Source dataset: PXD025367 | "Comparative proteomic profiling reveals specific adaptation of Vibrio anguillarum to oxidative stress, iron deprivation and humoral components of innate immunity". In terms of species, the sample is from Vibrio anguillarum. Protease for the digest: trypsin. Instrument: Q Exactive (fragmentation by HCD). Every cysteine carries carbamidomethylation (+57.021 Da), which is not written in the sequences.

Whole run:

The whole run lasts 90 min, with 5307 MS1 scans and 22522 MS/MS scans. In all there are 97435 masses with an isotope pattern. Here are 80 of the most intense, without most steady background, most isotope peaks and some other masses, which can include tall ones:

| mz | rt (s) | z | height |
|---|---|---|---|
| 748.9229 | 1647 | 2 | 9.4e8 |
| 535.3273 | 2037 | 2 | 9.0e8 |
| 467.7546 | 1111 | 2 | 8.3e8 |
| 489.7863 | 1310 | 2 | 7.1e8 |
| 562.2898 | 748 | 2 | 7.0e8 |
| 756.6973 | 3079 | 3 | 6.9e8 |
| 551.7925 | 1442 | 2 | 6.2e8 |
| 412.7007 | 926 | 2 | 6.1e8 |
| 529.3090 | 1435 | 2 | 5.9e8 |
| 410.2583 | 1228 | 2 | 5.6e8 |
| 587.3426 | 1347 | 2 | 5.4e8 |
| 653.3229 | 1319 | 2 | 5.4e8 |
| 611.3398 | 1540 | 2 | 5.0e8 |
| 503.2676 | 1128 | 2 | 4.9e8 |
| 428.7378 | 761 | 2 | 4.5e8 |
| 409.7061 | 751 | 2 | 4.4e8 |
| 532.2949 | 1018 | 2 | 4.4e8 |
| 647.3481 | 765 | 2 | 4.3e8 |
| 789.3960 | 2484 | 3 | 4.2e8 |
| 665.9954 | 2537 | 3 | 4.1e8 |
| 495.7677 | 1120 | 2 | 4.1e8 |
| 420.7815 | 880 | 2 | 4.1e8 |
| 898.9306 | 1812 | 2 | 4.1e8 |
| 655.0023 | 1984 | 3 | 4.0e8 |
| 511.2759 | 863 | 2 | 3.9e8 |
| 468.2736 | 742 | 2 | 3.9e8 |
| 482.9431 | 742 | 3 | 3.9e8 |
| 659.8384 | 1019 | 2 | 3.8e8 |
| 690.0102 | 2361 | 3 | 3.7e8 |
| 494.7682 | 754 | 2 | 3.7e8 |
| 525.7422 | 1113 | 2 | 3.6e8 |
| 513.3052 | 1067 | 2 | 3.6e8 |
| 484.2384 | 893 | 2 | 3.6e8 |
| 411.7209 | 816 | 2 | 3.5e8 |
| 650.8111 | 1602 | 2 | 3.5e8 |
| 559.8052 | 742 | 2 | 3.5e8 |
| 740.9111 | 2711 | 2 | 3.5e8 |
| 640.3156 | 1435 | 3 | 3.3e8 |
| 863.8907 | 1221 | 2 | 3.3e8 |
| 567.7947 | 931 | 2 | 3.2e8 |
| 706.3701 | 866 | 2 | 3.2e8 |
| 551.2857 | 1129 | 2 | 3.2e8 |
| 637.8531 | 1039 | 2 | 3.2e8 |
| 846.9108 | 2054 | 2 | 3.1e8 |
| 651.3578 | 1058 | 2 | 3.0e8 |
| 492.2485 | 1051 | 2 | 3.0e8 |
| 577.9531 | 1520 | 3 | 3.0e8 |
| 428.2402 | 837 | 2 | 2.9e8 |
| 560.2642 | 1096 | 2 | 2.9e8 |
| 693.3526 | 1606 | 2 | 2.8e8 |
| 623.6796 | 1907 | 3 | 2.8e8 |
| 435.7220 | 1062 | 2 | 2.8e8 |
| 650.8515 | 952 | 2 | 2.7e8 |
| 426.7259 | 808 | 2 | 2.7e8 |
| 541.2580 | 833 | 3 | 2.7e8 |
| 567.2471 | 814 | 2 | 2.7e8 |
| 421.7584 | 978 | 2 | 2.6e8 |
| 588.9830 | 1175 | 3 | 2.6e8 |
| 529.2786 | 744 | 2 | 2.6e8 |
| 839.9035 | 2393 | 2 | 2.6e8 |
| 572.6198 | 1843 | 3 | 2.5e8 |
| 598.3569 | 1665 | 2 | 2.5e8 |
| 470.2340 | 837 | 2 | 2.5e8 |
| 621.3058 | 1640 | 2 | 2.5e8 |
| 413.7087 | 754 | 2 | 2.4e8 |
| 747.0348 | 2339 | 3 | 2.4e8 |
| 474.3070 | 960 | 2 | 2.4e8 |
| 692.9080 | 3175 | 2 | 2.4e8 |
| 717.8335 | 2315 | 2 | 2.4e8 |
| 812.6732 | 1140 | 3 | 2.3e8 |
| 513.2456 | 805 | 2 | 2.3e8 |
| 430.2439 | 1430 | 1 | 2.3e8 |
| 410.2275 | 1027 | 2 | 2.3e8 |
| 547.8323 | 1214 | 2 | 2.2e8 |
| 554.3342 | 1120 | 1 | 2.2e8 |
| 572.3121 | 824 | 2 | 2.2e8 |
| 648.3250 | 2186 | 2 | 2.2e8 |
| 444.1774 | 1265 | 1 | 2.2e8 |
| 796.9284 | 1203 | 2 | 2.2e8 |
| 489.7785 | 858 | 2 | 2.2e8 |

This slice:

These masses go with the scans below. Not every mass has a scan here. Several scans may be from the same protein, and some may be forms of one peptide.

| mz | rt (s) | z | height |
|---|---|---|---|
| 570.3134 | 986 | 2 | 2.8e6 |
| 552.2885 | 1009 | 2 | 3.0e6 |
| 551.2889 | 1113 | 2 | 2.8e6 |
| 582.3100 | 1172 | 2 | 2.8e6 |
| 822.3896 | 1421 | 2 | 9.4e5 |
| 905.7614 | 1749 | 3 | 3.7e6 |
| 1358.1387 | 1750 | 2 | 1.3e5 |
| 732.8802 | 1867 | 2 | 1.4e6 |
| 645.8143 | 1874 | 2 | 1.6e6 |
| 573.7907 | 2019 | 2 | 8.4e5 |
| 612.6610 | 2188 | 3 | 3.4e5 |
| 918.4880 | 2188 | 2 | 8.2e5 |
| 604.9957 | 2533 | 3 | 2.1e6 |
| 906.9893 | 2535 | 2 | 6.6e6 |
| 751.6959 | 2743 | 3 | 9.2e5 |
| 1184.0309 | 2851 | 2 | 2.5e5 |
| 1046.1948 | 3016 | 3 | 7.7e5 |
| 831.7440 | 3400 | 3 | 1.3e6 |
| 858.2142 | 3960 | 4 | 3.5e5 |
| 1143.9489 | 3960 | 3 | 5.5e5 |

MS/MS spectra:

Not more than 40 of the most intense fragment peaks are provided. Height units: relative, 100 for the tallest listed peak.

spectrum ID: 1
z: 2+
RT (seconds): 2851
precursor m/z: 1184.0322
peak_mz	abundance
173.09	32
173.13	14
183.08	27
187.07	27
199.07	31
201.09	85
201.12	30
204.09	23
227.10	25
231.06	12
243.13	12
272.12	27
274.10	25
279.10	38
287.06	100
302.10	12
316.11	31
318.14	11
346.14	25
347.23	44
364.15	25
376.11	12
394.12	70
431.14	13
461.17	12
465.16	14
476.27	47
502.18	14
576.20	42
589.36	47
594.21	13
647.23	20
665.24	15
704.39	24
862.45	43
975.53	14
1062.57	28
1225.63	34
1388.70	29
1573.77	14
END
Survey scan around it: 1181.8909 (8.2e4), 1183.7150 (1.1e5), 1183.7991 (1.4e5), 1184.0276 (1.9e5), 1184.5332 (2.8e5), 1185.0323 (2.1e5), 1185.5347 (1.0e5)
Assignments: a2 = 173.09 | internal SL-CO = 173.13 | b2-H2O = 183.08 | internal DA = 187.07 | b2 = 201.09 | internal SL = 201.12 | internal DD = 231.06 | internal IE = 243.13 | internal AEA = 272.12 | internal SAD = 274.10 | internal YD = 279.10 | internal DDA = 302.10 | internal DAE = 316.11 | b3-H2O = 346.14 | y3 = 347.23 | b3 = 364.15 | internal YDD = 394.12 | internal DDAE = 431.14 | b4-H2O = 461.17 | internal AYDD = 465.16 | y4 = 476.27 | b5-H2O = 576.20 | y5 = 589.36 | b5 = 594.21 | b6-H2O = 647.23 | b6 = 665.24 | y6 = 704.39 | y8 = 862.45 | y9 = 975.53 | y10 = 1062.57 | y11 = 1225.63 | y12 = 1388.70 | y14 = 1573.77
ID: EAYDDAEANYYSLSADIESLK [very strong, 99%]

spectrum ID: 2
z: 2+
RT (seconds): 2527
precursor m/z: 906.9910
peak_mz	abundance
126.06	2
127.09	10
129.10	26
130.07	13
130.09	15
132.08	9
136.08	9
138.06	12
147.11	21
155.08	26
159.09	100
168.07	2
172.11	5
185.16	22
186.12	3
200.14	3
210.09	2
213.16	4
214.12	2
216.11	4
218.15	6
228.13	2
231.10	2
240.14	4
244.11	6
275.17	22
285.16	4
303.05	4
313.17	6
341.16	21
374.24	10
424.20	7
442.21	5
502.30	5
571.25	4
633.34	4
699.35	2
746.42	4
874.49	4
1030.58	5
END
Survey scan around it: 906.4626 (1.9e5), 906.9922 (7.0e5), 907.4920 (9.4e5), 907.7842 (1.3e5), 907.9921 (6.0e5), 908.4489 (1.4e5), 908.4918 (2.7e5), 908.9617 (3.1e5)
Assignments: internal PG-CO = 127.09 | y1-H2O = 129.10 | y1-NH3 = 130.09 | y1 = 147.11 | internal PG = 155.08 | immonium W = 159.09 | a2 = 185.16 | y2-H2O = 200.14 | b2 = 213.16 | internal GW-CO = 216.11 | y2 = 218.15 | internal VQ = 228.13 | internal TE = 231.10 | internal GW = 244.11 | y3 = 275.17 | internal GVQ = 285.16 | internal PGW = 341.16 | y4 = 374.24 | internal PGWT = 442.21 | y5 = 502.30 | internal PGWTE = 571.25 | y6 = 633.34 | y7 = 746.42 | y8 = 874.49 | y10 = 1030.58
ID: VIPGWTEGVQLMQVGAK [very strong, 99%]

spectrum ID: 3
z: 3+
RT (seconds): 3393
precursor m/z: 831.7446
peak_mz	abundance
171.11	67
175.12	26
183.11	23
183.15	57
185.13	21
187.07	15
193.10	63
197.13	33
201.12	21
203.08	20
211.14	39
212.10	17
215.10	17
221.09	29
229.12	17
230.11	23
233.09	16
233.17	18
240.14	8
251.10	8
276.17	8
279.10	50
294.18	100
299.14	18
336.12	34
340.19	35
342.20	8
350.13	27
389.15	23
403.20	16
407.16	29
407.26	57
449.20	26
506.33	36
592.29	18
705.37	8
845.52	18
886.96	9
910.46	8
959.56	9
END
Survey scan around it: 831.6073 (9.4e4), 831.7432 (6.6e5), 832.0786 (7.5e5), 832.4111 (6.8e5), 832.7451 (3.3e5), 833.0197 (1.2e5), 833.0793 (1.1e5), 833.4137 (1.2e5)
Assignments: b2 = 171.11 | y2-H2O = 276.17 | y2 = 294.18 | internal GYD = 336.12 | internal PLE = 340.19 | internal LEV = 342.20 | internal YDA = 350.13 | internal DAMA = 389.15 | internal GYDA = 407.16 | y3 = 407.26 | b4 = 449.20 | y4 = 506.33 | y7 = 845.52 | y8 = 959.56
ID: IGYDAMALGNHEFDNPLEVLFK [strong, 90%]

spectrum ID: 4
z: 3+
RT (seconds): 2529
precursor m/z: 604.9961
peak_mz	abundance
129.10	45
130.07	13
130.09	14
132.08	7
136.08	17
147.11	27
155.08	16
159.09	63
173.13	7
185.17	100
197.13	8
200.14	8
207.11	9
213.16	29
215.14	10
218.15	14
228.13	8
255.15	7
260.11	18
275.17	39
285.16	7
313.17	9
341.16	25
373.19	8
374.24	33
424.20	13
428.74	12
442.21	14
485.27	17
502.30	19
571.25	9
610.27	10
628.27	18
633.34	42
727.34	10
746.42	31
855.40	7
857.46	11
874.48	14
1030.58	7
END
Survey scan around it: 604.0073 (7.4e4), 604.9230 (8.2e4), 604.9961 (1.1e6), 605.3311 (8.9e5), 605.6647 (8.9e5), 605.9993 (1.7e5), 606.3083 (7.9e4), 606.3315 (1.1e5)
The same neutral mass as scan 2, in a different charge state and at about the same time. Recurring here: scan 2's y2, y3, y4, y5, y6, y7, y8 and y10.
Assignments: y1-H2O = 129.10 | y1-NH3 = 130.09 | y1 = 147.11 | internal PG = 155.08 | immonium W = 159.09 | a2 = 185.17 | y2-H2O = 200.14 | b2 = 213.16 | y2 = 218.15 | internal VQ = 228.13 | internal MQ = 260.11 | y3 = 275.17 | internal GVQ = 285.16 | internal PGW = 341.16 | internal QLM = 373.19 | y4 = 374.24 | internal PGWT = 442.21 | y5-NH3 = 485.27 | y5 = 502.30 | internal PGWTE = 571.25 | internal PGWTEG = 628.27 | y6 = 633.34 | y7 = 746.42 | y16++ = 857.46 | y8 = 874.48 | y10 = 1030.58
ID: VIPGWTEGVQLMQVGAK [very strong, 99%]

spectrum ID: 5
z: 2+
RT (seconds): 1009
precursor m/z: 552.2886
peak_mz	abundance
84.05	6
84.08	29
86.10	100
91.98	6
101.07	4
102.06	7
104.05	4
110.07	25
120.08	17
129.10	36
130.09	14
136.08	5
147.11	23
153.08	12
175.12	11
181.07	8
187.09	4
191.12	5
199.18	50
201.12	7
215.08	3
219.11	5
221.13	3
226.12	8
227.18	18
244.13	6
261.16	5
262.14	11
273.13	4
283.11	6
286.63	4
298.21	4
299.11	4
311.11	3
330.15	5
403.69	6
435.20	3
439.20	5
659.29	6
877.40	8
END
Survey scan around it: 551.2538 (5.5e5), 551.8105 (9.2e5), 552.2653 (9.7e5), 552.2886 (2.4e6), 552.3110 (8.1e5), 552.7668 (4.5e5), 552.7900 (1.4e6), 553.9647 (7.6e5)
Assignments: immonium E-H2O = 84.05 | immonium L/I = 86.10 | immonium E = 102.06 | immonium M = 104.05 | immonium H = 110.07 | immonium F = 120.08 | y1 = 175.12 | internal AF-CO = 191.12 | a2 = 199.18 | internal AF = 219.11 | b2 = 227.18 | y4++ = 286.63 | b3 = 298.21 | y5++ = 330.15 | y6++ = 403.69 | y3 = 435.20 | y7++ = 439.20 | y5 = 659.29 | y7 = 877.40
ID: LIAFSHMER [very strong, 99%]

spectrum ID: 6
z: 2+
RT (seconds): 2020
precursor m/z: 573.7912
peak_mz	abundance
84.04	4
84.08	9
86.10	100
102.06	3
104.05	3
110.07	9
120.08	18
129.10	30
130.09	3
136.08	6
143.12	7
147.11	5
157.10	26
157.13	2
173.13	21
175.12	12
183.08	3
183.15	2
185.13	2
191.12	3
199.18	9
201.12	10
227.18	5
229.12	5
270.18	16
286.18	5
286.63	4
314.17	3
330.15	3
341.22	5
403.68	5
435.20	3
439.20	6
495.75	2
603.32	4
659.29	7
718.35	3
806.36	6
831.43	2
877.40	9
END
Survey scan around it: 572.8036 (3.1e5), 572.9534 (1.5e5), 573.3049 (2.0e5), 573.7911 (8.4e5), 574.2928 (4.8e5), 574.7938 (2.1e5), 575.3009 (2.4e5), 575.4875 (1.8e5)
Compared with scan 5, this peptide measures about 43.01 Da heavier. The peaks in common include that scan's y1, y3, y4++, y5, y5++, y6++, y7 and y7++. Moved by the same mass: scan 5's b2 to 270.18, b3 to 341.22.
Assignments: immonium E-H2O = 84.04 | immonium L/I = 86.10 | immonium E = 102.06 | immonium M = 104.05 | immonium H = 110.07 | immonium F = 120.08 | a1 = 129.10 | b1 = 157.10 | internal IA-CO = 157.13 | y1 = 175.12 | internal IA = 185.13 | b2 = 270.18 | y4++ = 286.63 | y5++ = 330.15 | b3 = 341.22 | y6++ = 403.68 | y3 = 435.20 | y7++ = 439.20 | y8++ = 495.75 | y5 = 659.29 | y6 = 806.36 | y7 = 877.40
ID: [Carbamyl]-LIAFSHMER [strong, 85%]

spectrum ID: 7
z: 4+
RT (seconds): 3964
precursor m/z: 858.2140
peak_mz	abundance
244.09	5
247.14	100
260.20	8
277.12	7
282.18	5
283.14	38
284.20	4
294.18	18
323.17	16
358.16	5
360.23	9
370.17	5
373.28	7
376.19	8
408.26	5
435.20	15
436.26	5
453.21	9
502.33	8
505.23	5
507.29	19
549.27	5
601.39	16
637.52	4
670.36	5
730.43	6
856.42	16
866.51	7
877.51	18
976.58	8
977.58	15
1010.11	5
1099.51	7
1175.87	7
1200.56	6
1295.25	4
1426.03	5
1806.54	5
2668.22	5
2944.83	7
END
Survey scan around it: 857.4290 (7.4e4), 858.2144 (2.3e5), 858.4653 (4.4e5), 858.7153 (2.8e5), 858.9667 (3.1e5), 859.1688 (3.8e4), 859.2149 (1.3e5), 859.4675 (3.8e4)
Assignments: internal QD = 244.09 | b2 = 247.14 | y2 = 260.20 | internal FE = 277.12 | internal IPA = 282.18 | internal PAN = 283.14 | internal PPQ = 323.17 | internal EVE = 358.16 | b3 = 360.23 | internal PANS = 370.17 | y3 = 373.28 | internal VFE = 376.19 | internal IPPQ = 436.26 | y4 = 502.33 | internal FEVE = 505.23 | internal PPQLA = 507.29 | y5 = 601.39 | internal PPQLAY = 670.36 | y6 = 730.43 | b8 = 866.51 | y7 = 877.51 | y8 = 976.58
ID: FVIPPQLAYGEQDTPTIPANSTLVFEVELLK [strong, 90%]

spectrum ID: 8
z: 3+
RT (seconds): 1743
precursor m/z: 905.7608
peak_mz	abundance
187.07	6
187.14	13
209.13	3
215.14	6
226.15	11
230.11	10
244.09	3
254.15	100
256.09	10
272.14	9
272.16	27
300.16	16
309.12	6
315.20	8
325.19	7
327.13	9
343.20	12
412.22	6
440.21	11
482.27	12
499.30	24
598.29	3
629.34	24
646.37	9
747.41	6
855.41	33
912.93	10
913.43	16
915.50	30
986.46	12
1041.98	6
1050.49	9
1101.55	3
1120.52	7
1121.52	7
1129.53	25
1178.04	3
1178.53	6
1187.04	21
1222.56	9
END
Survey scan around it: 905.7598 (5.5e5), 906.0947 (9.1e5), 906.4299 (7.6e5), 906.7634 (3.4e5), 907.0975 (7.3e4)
Assignments: internal AD = 187.07 | internal TL-CO = 187.14 | internal TL = 215.14 | internal TQ = 230.11 | internal ADG = 244.09 | b3-H2O = 254.15 | y2-NH3 = 272.14 | b3 = 272.16 | internal LAD = 300.16 | a4 = 315.20 | b4-H2O = 325.19 | b4 = 343.20 | b5-H2O = 440.21 | y4-NH3 = 482.27 | y4 = 499.30 | b7-H2O = 598.29 | y11++ = 629.34 | y5 = 646.37 | y6 = 747.41 | y15++ = 855.41 | y16++ = 912.93 | y16++ M+1 = 913.43 | y8 = 915.50 | y17++ = 986.46 | y18-NH3++ = 1041.98 | y18++ = 1050.49 | y20-H2O++ = 1120.52 | y20++ = 1129.53 | y21-H2O++ = 1178.04 | y21-NH3++ = 1178.53 | y21++ = 1187.04 | y22++ = 1222.56
ID: GTLADGTQFDSSYDRGEPATFPLNR [very strong, 99%]

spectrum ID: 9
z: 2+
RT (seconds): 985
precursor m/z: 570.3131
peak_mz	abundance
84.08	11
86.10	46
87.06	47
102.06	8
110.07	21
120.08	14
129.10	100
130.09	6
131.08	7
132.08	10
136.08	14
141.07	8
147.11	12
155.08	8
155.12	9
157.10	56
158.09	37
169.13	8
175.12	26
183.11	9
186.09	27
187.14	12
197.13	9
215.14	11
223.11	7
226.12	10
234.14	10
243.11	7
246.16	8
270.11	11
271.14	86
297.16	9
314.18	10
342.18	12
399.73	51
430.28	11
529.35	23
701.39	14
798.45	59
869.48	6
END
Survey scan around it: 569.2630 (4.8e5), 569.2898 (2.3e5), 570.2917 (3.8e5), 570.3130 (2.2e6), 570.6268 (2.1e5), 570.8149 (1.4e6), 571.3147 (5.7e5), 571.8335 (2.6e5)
Assignments: immonium L/I = 86.10 | immonium N = 87.06 | a2 = 129.10 | internal PG = 155.08 | b2 = 157.10 | y1-NH3 = 158.09 | y1 = 175.12 | internal NA = 186.09 | internal APG = 226.12 | y2 = 246.16 | internal PGD = 270.11 | b3 = 271.14 | a4 = 314.18 | b4 = 342.18 | y8++ = 399.73 | y4 = 430.28 | y5 = 529.35 | y7 = 701.39 | y8 = 798.45 | y9 = 869.48
ID: GVNAPGDVALAR [very strong, 99%]

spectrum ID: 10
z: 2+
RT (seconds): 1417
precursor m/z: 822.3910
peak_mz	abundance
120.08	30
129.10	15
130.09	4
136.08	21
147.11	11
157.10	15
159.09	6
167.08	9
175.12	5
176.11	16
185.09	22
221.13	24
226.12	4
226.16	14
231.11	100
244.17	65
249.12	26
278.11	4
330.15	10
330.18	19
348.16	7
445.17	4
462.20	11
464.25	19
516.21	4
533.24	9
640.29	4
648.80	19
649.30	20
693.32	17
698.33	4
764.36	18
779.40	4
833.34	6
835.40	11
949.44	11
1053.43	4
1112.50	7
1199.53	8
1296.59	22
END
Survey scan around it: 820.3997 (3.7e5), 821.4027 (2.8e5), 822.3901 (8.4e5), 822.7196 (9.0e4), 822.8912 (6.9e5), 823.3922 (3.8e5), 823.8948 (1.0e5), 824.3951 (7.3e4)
Assignments: immonium F = 120.08 | y1-H2O = 129.10 | y1-NH3 = 130.09 | immonium Y = 136.08 | y1 = 147.11 | internal PS-CO = 157.10 | internal PS-H2O = 167.08 | internal PS = 185.09 | a2 = 221.13 | y2-H2O = 226.16 | b2-H2O = 231.11 | y2 = 244.17 | b2 = 249.12 | internal YN = 278.11 | internal PSY-H2O = 330.15 | b3-H2O = 330.18 | internal PSY = 348.16 | internal PSYN = 462.20 | y4 = 464.25 | internal PSYNA = 533.24 | y13-NH3++ = 640.29 | y13++ = 648.80 | y13++ M+1 = 649.30 | y7 = 693.32 | y14++ = 698.33 | y8 = 764.36 | y9 = 835.40 | y10 = 949.44 | y11 = 1112.50 | y12 = 1199.53 | y13 = 1296.59
ID: FTVPSYNAAGGDGYPK [very strong, 99%]

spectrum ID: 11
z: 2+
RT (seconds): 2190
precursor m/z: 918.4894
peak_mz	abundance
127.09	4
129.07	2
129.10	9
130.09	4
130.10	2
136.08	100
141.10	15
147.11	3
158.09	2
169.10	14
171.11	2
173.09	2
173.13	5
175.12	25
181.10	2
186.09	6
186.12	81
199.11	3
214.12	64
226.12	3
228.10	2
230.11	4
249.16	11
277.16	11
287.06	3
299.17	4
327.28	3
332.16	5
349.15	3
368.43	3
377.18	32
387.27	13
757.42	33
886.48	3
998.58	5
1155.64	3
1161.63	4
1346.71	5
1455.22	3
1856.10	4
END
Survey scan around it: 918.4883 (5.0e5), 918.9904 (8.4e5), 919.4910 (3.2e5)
Assignments: immonium Y = 136.08 | y1-NH3 = 158.09 | internal LG = 171.11 | y1 = 175.12 | internal GQ = 186.09 | a2 = 186.12 | b2 = 214.12 | internal QP = 226.12 | internal YL-CO = 249.16 | internal YL = 277.16 | internal LGQ = 299.17 | internal GQY = 349.15 | b3 = 377.18 | y3 = 387.27 | y7 = 757.42 | y10 = 1161.63 | y12 = 1346.71
ID: NVYLGQYLQPGTDIVR [very strong, 99%]

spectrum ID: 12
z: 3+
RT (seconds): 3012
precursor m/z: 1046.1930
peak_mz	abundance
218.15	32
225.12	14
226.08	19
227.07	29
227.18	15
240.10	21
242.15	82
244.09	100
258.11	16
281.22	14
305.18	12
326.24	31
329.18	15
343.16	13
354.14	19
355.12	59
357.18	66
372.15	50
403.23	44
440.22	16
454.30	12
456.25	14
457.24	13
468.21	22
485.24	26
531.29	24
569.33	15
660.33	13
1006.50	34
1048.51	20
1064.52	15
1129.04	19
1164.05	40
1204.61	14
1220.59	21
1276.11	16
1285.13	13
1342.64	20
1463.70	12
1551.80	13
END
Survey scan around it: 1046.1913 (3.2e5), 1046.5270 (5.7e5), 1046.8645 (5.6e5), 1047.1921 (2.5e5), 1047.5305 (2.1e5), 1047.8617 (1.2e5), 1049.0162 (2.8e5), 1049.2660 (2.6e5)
Assignments: y2 = 218.15 | b3 = 326.24 | y3-NH3 = 329.18 | internal IQD = 357.18 | internal QDQ = 372.15 | y4 = 403.23 | b4 = 454.30 | internal IQDQ = 485.24 | y5 = 531.29 | b5 = 569.33 | y6 = 660.33 | y17++ = 1006.50 | y9 = 1048.51 | y20++ = 1164.05 | y10 = 1204.61 | y21++ = 1220.59 | y22-NH3++ = 1276.11 | y13 = 1551.80
ID: VLIQDQIAEDSEMLSFLRPYQEQGQAK [very strong, 99%]

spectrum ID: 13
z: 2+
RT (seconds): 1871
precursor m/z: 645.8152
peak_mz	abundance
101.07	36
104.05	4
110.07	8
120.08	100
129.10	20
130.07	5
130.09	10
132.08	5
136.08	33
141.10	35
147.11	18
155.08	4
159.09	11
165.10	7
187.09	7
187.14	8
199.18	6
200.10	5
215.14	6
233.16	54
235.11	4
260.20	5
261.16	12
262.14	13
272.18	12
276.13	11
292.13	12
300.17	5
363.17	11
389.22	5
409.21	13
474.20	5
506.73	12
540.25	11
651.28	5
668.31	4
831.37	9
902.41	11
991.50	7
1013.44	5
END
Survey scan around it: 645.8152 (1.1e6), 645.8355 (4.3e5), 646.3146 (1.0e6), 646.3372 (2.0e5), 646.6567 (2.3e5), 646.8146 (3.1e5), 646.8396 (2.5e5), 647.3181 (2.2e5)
Assignments: immonium Q = 101.07 | immonium M = 104.05 | immonium F = 120.08 | y1-H2O = 129.10 | y1-NH3 = 130.09 | immonium Y = 136.08 | y1 = 147.11 | internal QA = 200.10 | a2 = 233.16 | internal AY = 235.11 | b2 = 261.16 | y2 = 262.14 | internal FQ = 276.13 | internal YQ = 292.13 | internal QAY = 363.17 | b3 = 389.22 | y3 = 409.21 | y8-H2O++ = 506.73 | y4 = 540.25 | y5-NH3 = 651.28 | y5 = 668.31 | y6 = 831.37 | y7 = 902.41 | y8-NH3 = 1013.44
ID: LFQAYQMFDK [very strong, 99%]

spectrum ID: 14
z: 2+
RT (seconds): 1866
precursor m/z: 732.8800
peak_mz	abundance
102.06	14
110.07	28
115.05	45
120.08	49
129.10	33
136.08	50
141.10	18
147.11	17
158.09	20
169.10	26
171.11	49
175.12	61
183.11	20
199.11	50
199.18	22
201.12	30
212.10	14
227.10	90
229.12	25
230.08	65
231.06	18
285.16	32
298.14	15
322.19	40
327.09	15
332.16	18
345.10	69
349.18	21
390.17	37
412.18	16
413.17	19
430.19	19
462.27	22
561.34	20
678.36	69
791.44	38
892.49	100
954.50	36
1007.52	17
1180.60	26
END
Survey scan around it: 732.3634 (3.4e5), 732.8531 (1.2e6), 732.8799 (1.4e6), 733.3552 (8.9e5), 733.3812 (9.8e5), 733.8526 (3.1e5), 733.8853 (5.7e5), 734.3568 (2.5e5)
Assignments: immonium E = 102.06 | immonium F = 120.08 | immonium Y = 136.08 | y1-NH3 = 158.09 | b2 = 171.11 | y1 = 175.12 | b3 = 285.16 | y2 = 322.19 | internal PEY = 390.17 | y6 = 678.36 | y7 = 791.44 | y8 = 954.50 | y10 = 1180.60
ID: IGNPEYIGGIEFR [very strong, 99%]
Another precursor seems to contribute: GGDDLDPAYVLSSR, charge 2, m/z 732.85; its peaks: b2 = 115.05 | b3 = 230.08 | b4 = 345.10 | y3 = 349.18 | y4 = 462.27 | y5 = 561.34 | y8 = 892.49 | y9 = 1007.52

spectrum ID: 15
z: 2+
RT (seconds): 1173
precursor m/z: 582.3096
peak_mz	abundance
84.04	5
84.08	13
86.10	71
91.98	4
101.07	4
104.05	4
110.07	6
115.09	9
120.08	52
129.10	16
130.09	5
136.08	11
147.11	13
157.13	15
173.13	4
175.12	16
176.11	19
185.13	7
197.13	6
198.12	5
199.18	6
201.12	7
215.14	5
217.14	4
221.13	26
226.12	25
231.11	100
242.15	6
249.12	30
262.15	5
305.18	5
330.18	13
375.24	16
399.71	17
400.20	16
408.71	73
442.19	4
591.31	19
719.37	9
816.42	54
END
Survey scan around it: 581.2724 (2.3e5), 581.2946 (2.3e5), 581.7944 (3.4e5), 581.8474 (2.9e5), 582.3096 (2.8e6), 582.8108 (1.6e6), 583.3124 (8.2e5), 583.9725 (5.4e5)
Assignments: immonium Q-NH3 = 84.04 | immonium L/I = 86.10 | immonium Q = 101.07 | immonium F = 120.08 | internal TV-CO = 173.13 | y1 = 175.12 | internal VP = 197.13 | internal PQ-CO = 198.12 | internal TV = 201.12 | a2 = 221.13 | internal PQ = 226.12 | b2-H2O = 231.11 | b2 = 249.12 | y2 = 262.15 | b3-H2O = 330.18 | y3 = 375.24 | y7-H2O++ = 399.71 | y7-NH3++ = 400.20 | y7++ = 408.71 | internal PQTD = 442.19 | y5 = 591.31 | y6 = 719.37 | y7 = 816.42
ID: FTVPQTDISR [very strong, 99%]

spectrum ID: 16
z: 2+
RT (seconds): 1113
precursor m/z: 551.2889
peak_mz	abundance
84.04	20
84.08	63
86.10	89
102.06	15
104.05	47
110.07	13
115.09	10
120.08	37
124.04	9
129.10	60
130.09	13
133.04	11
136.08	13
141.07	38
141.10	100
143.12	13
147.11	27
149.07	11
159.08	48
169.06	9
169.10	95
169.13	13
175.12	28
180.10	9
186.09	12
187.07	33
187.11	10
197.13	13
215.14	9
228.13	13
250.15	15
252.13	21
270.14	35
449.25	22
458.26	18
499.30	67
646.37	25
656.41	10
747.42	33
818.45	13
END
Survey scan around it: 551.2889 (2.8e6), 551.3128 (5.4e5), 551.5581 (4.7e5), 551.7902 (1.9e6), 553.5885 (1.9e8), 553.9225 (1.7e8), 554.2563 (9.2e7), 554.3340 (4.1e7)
Compared with scan 8, the neutral mass is about 1613.70 Da lighter. Shared peaks include that scan's y4, y5 and y6.
Assignments: immonium E-H2O = 84.04 | immonium L/I = 86.10 | immonium E = 102.06 | immonium F = 120.08 | a2 = 159.08 | b2-H2O = 169.06 | y1 = 175.12 | b2 = 187.07 | internal PAT-H2O = 252.13 | internal PAT = 270.14 | y8-H2O++ = 449.25 | y8++ = 458.26 | y4 = 499.30 | y5 = 646.37 | y6 = 747.42 | y7 = 818.45
ID: GEPATFPLNR [very strong, 99%]

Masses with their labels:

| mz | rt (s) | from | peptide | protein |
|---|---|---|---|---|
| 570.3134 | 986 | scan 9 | GVNAPGDVALAR | 5'-nucleotidase (A0AAW4AEX2) |
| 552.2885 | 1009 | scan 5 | LIAFSHMER | 5'-nucleotidase (A0AAW4AEX2) |
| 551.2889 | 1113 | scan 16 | GEPATFPLNR | Peptidyl-prolyl cis-trans isomerase (A0AAW4ALR7) |
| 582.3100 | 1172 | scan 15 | FTVPQTDISR | Efflux RND transporter periplasmic adaptor subunit (A0AAW4AHA9) |
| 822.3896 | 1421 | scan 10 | FTVPSYNAAGGDGYPK | 5'-nucleotidase (A0AAW4AEX2) |
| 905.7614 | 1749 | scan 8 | GTLADGTQFDSSYDRGEPATFPLNR | Peptidyl-prolyl cis-trans isomerase (A0AAW4ALR7) |
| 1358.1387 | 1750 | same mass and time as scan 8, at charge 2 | GTLADGTQFDSSYDRGEPATFPLNR | Peptidyl-prolyl cis-trans isomerase (A0AAW4ALR7) |
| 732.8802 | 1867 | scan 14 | IGNPEYIGGIEFR | 5'-nucleotidase (A0AAW4AEX2) |
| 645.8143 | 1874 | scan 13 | LFQAYQMFDK | 5'-nucleotidase (A0AAW4AEX2) |
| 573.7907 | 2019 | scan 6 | [Carbamyl]-LIAFSHMER | 5'-nucleotidase (A0AAW4AEX2) |
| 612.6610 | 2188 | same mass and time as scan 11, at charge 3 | NVYLGQYLQPGTDIVR | Efflux RND transporter periplasmic adaptor subunit (A0AAW4AHA9) |
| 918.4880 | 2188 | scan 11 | NVYLGQYLQPGTDIVR | Efflux RND transporter periplasmic adaptor subunit (A0AAW4AHA9) |
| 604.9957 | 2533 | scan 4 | VIPGWTEGVQLMQVGAK | Peptidyl-prolyl cis-trans isomerase (A0AAW4ALR7) |
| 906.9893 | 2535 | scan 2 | VIPGWTEGVQLMQVGAK | Peptidyl-prolyl cis-trans isomerase (A0AAW4ALR7) |
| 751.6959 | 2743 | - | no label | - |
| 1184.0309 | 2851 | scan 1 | EAYDDAEANYYSLSADIESLK | Efflux RND transporter periplasmic adaptor subunit (A0AAW4AHA9) |
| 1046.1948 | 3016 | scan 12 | VLIQDQIAEDSEMLSFLRPYQEQGQAK | 5'-nucleotidase (A0AAW4AEX2) |
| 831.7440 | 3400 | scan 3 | IGYDAMALGNHEFDNPLEVLFK | 5'-nucleotidase (A0AAW4AEX2) |
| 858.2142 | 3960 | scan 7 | FVIPPQLAYGEQDTPTIPANSTLVFEVELLK | Peptidyl-prolyl cis-trans isomerase (A0AAW4ALR7) |
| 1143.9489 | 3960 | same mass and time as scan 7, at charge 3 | FVIPPQLAYGEQDTPTIPANSTLVFEVELLK | Peptidyl-prolyl cis-trans isomerase (A0AAW4ALR7) |

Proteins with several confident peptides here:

- Scans 1, 11 and 15: 3 peptides of Efflux RND transporter periplasmic adaptor subunit (EAY07_14010, A0AAW4AHA9). These scans cover residues 138-158, 178-193 and 204-213 of its 368 residues.
- Scans 2, 4, 7, 8 and 16: 4 peptides of Peptidyl-prolyl cis-trans isomerase (EAY07_10470, A0AAW4ALR7). These scans cover residues 179-220 and 223-253 of its 262 residues.
- Scans 3, 5, 6, 9, 10, 12, 13 and 14: 7 peptides of 5'-nucleotidase (EAY07_04675, A0AAW4AEX2). These scans cover residues 111-132, 155-164, 182-194, 231-242, 336-362, 391-399 and 496-511 of its 553 residues.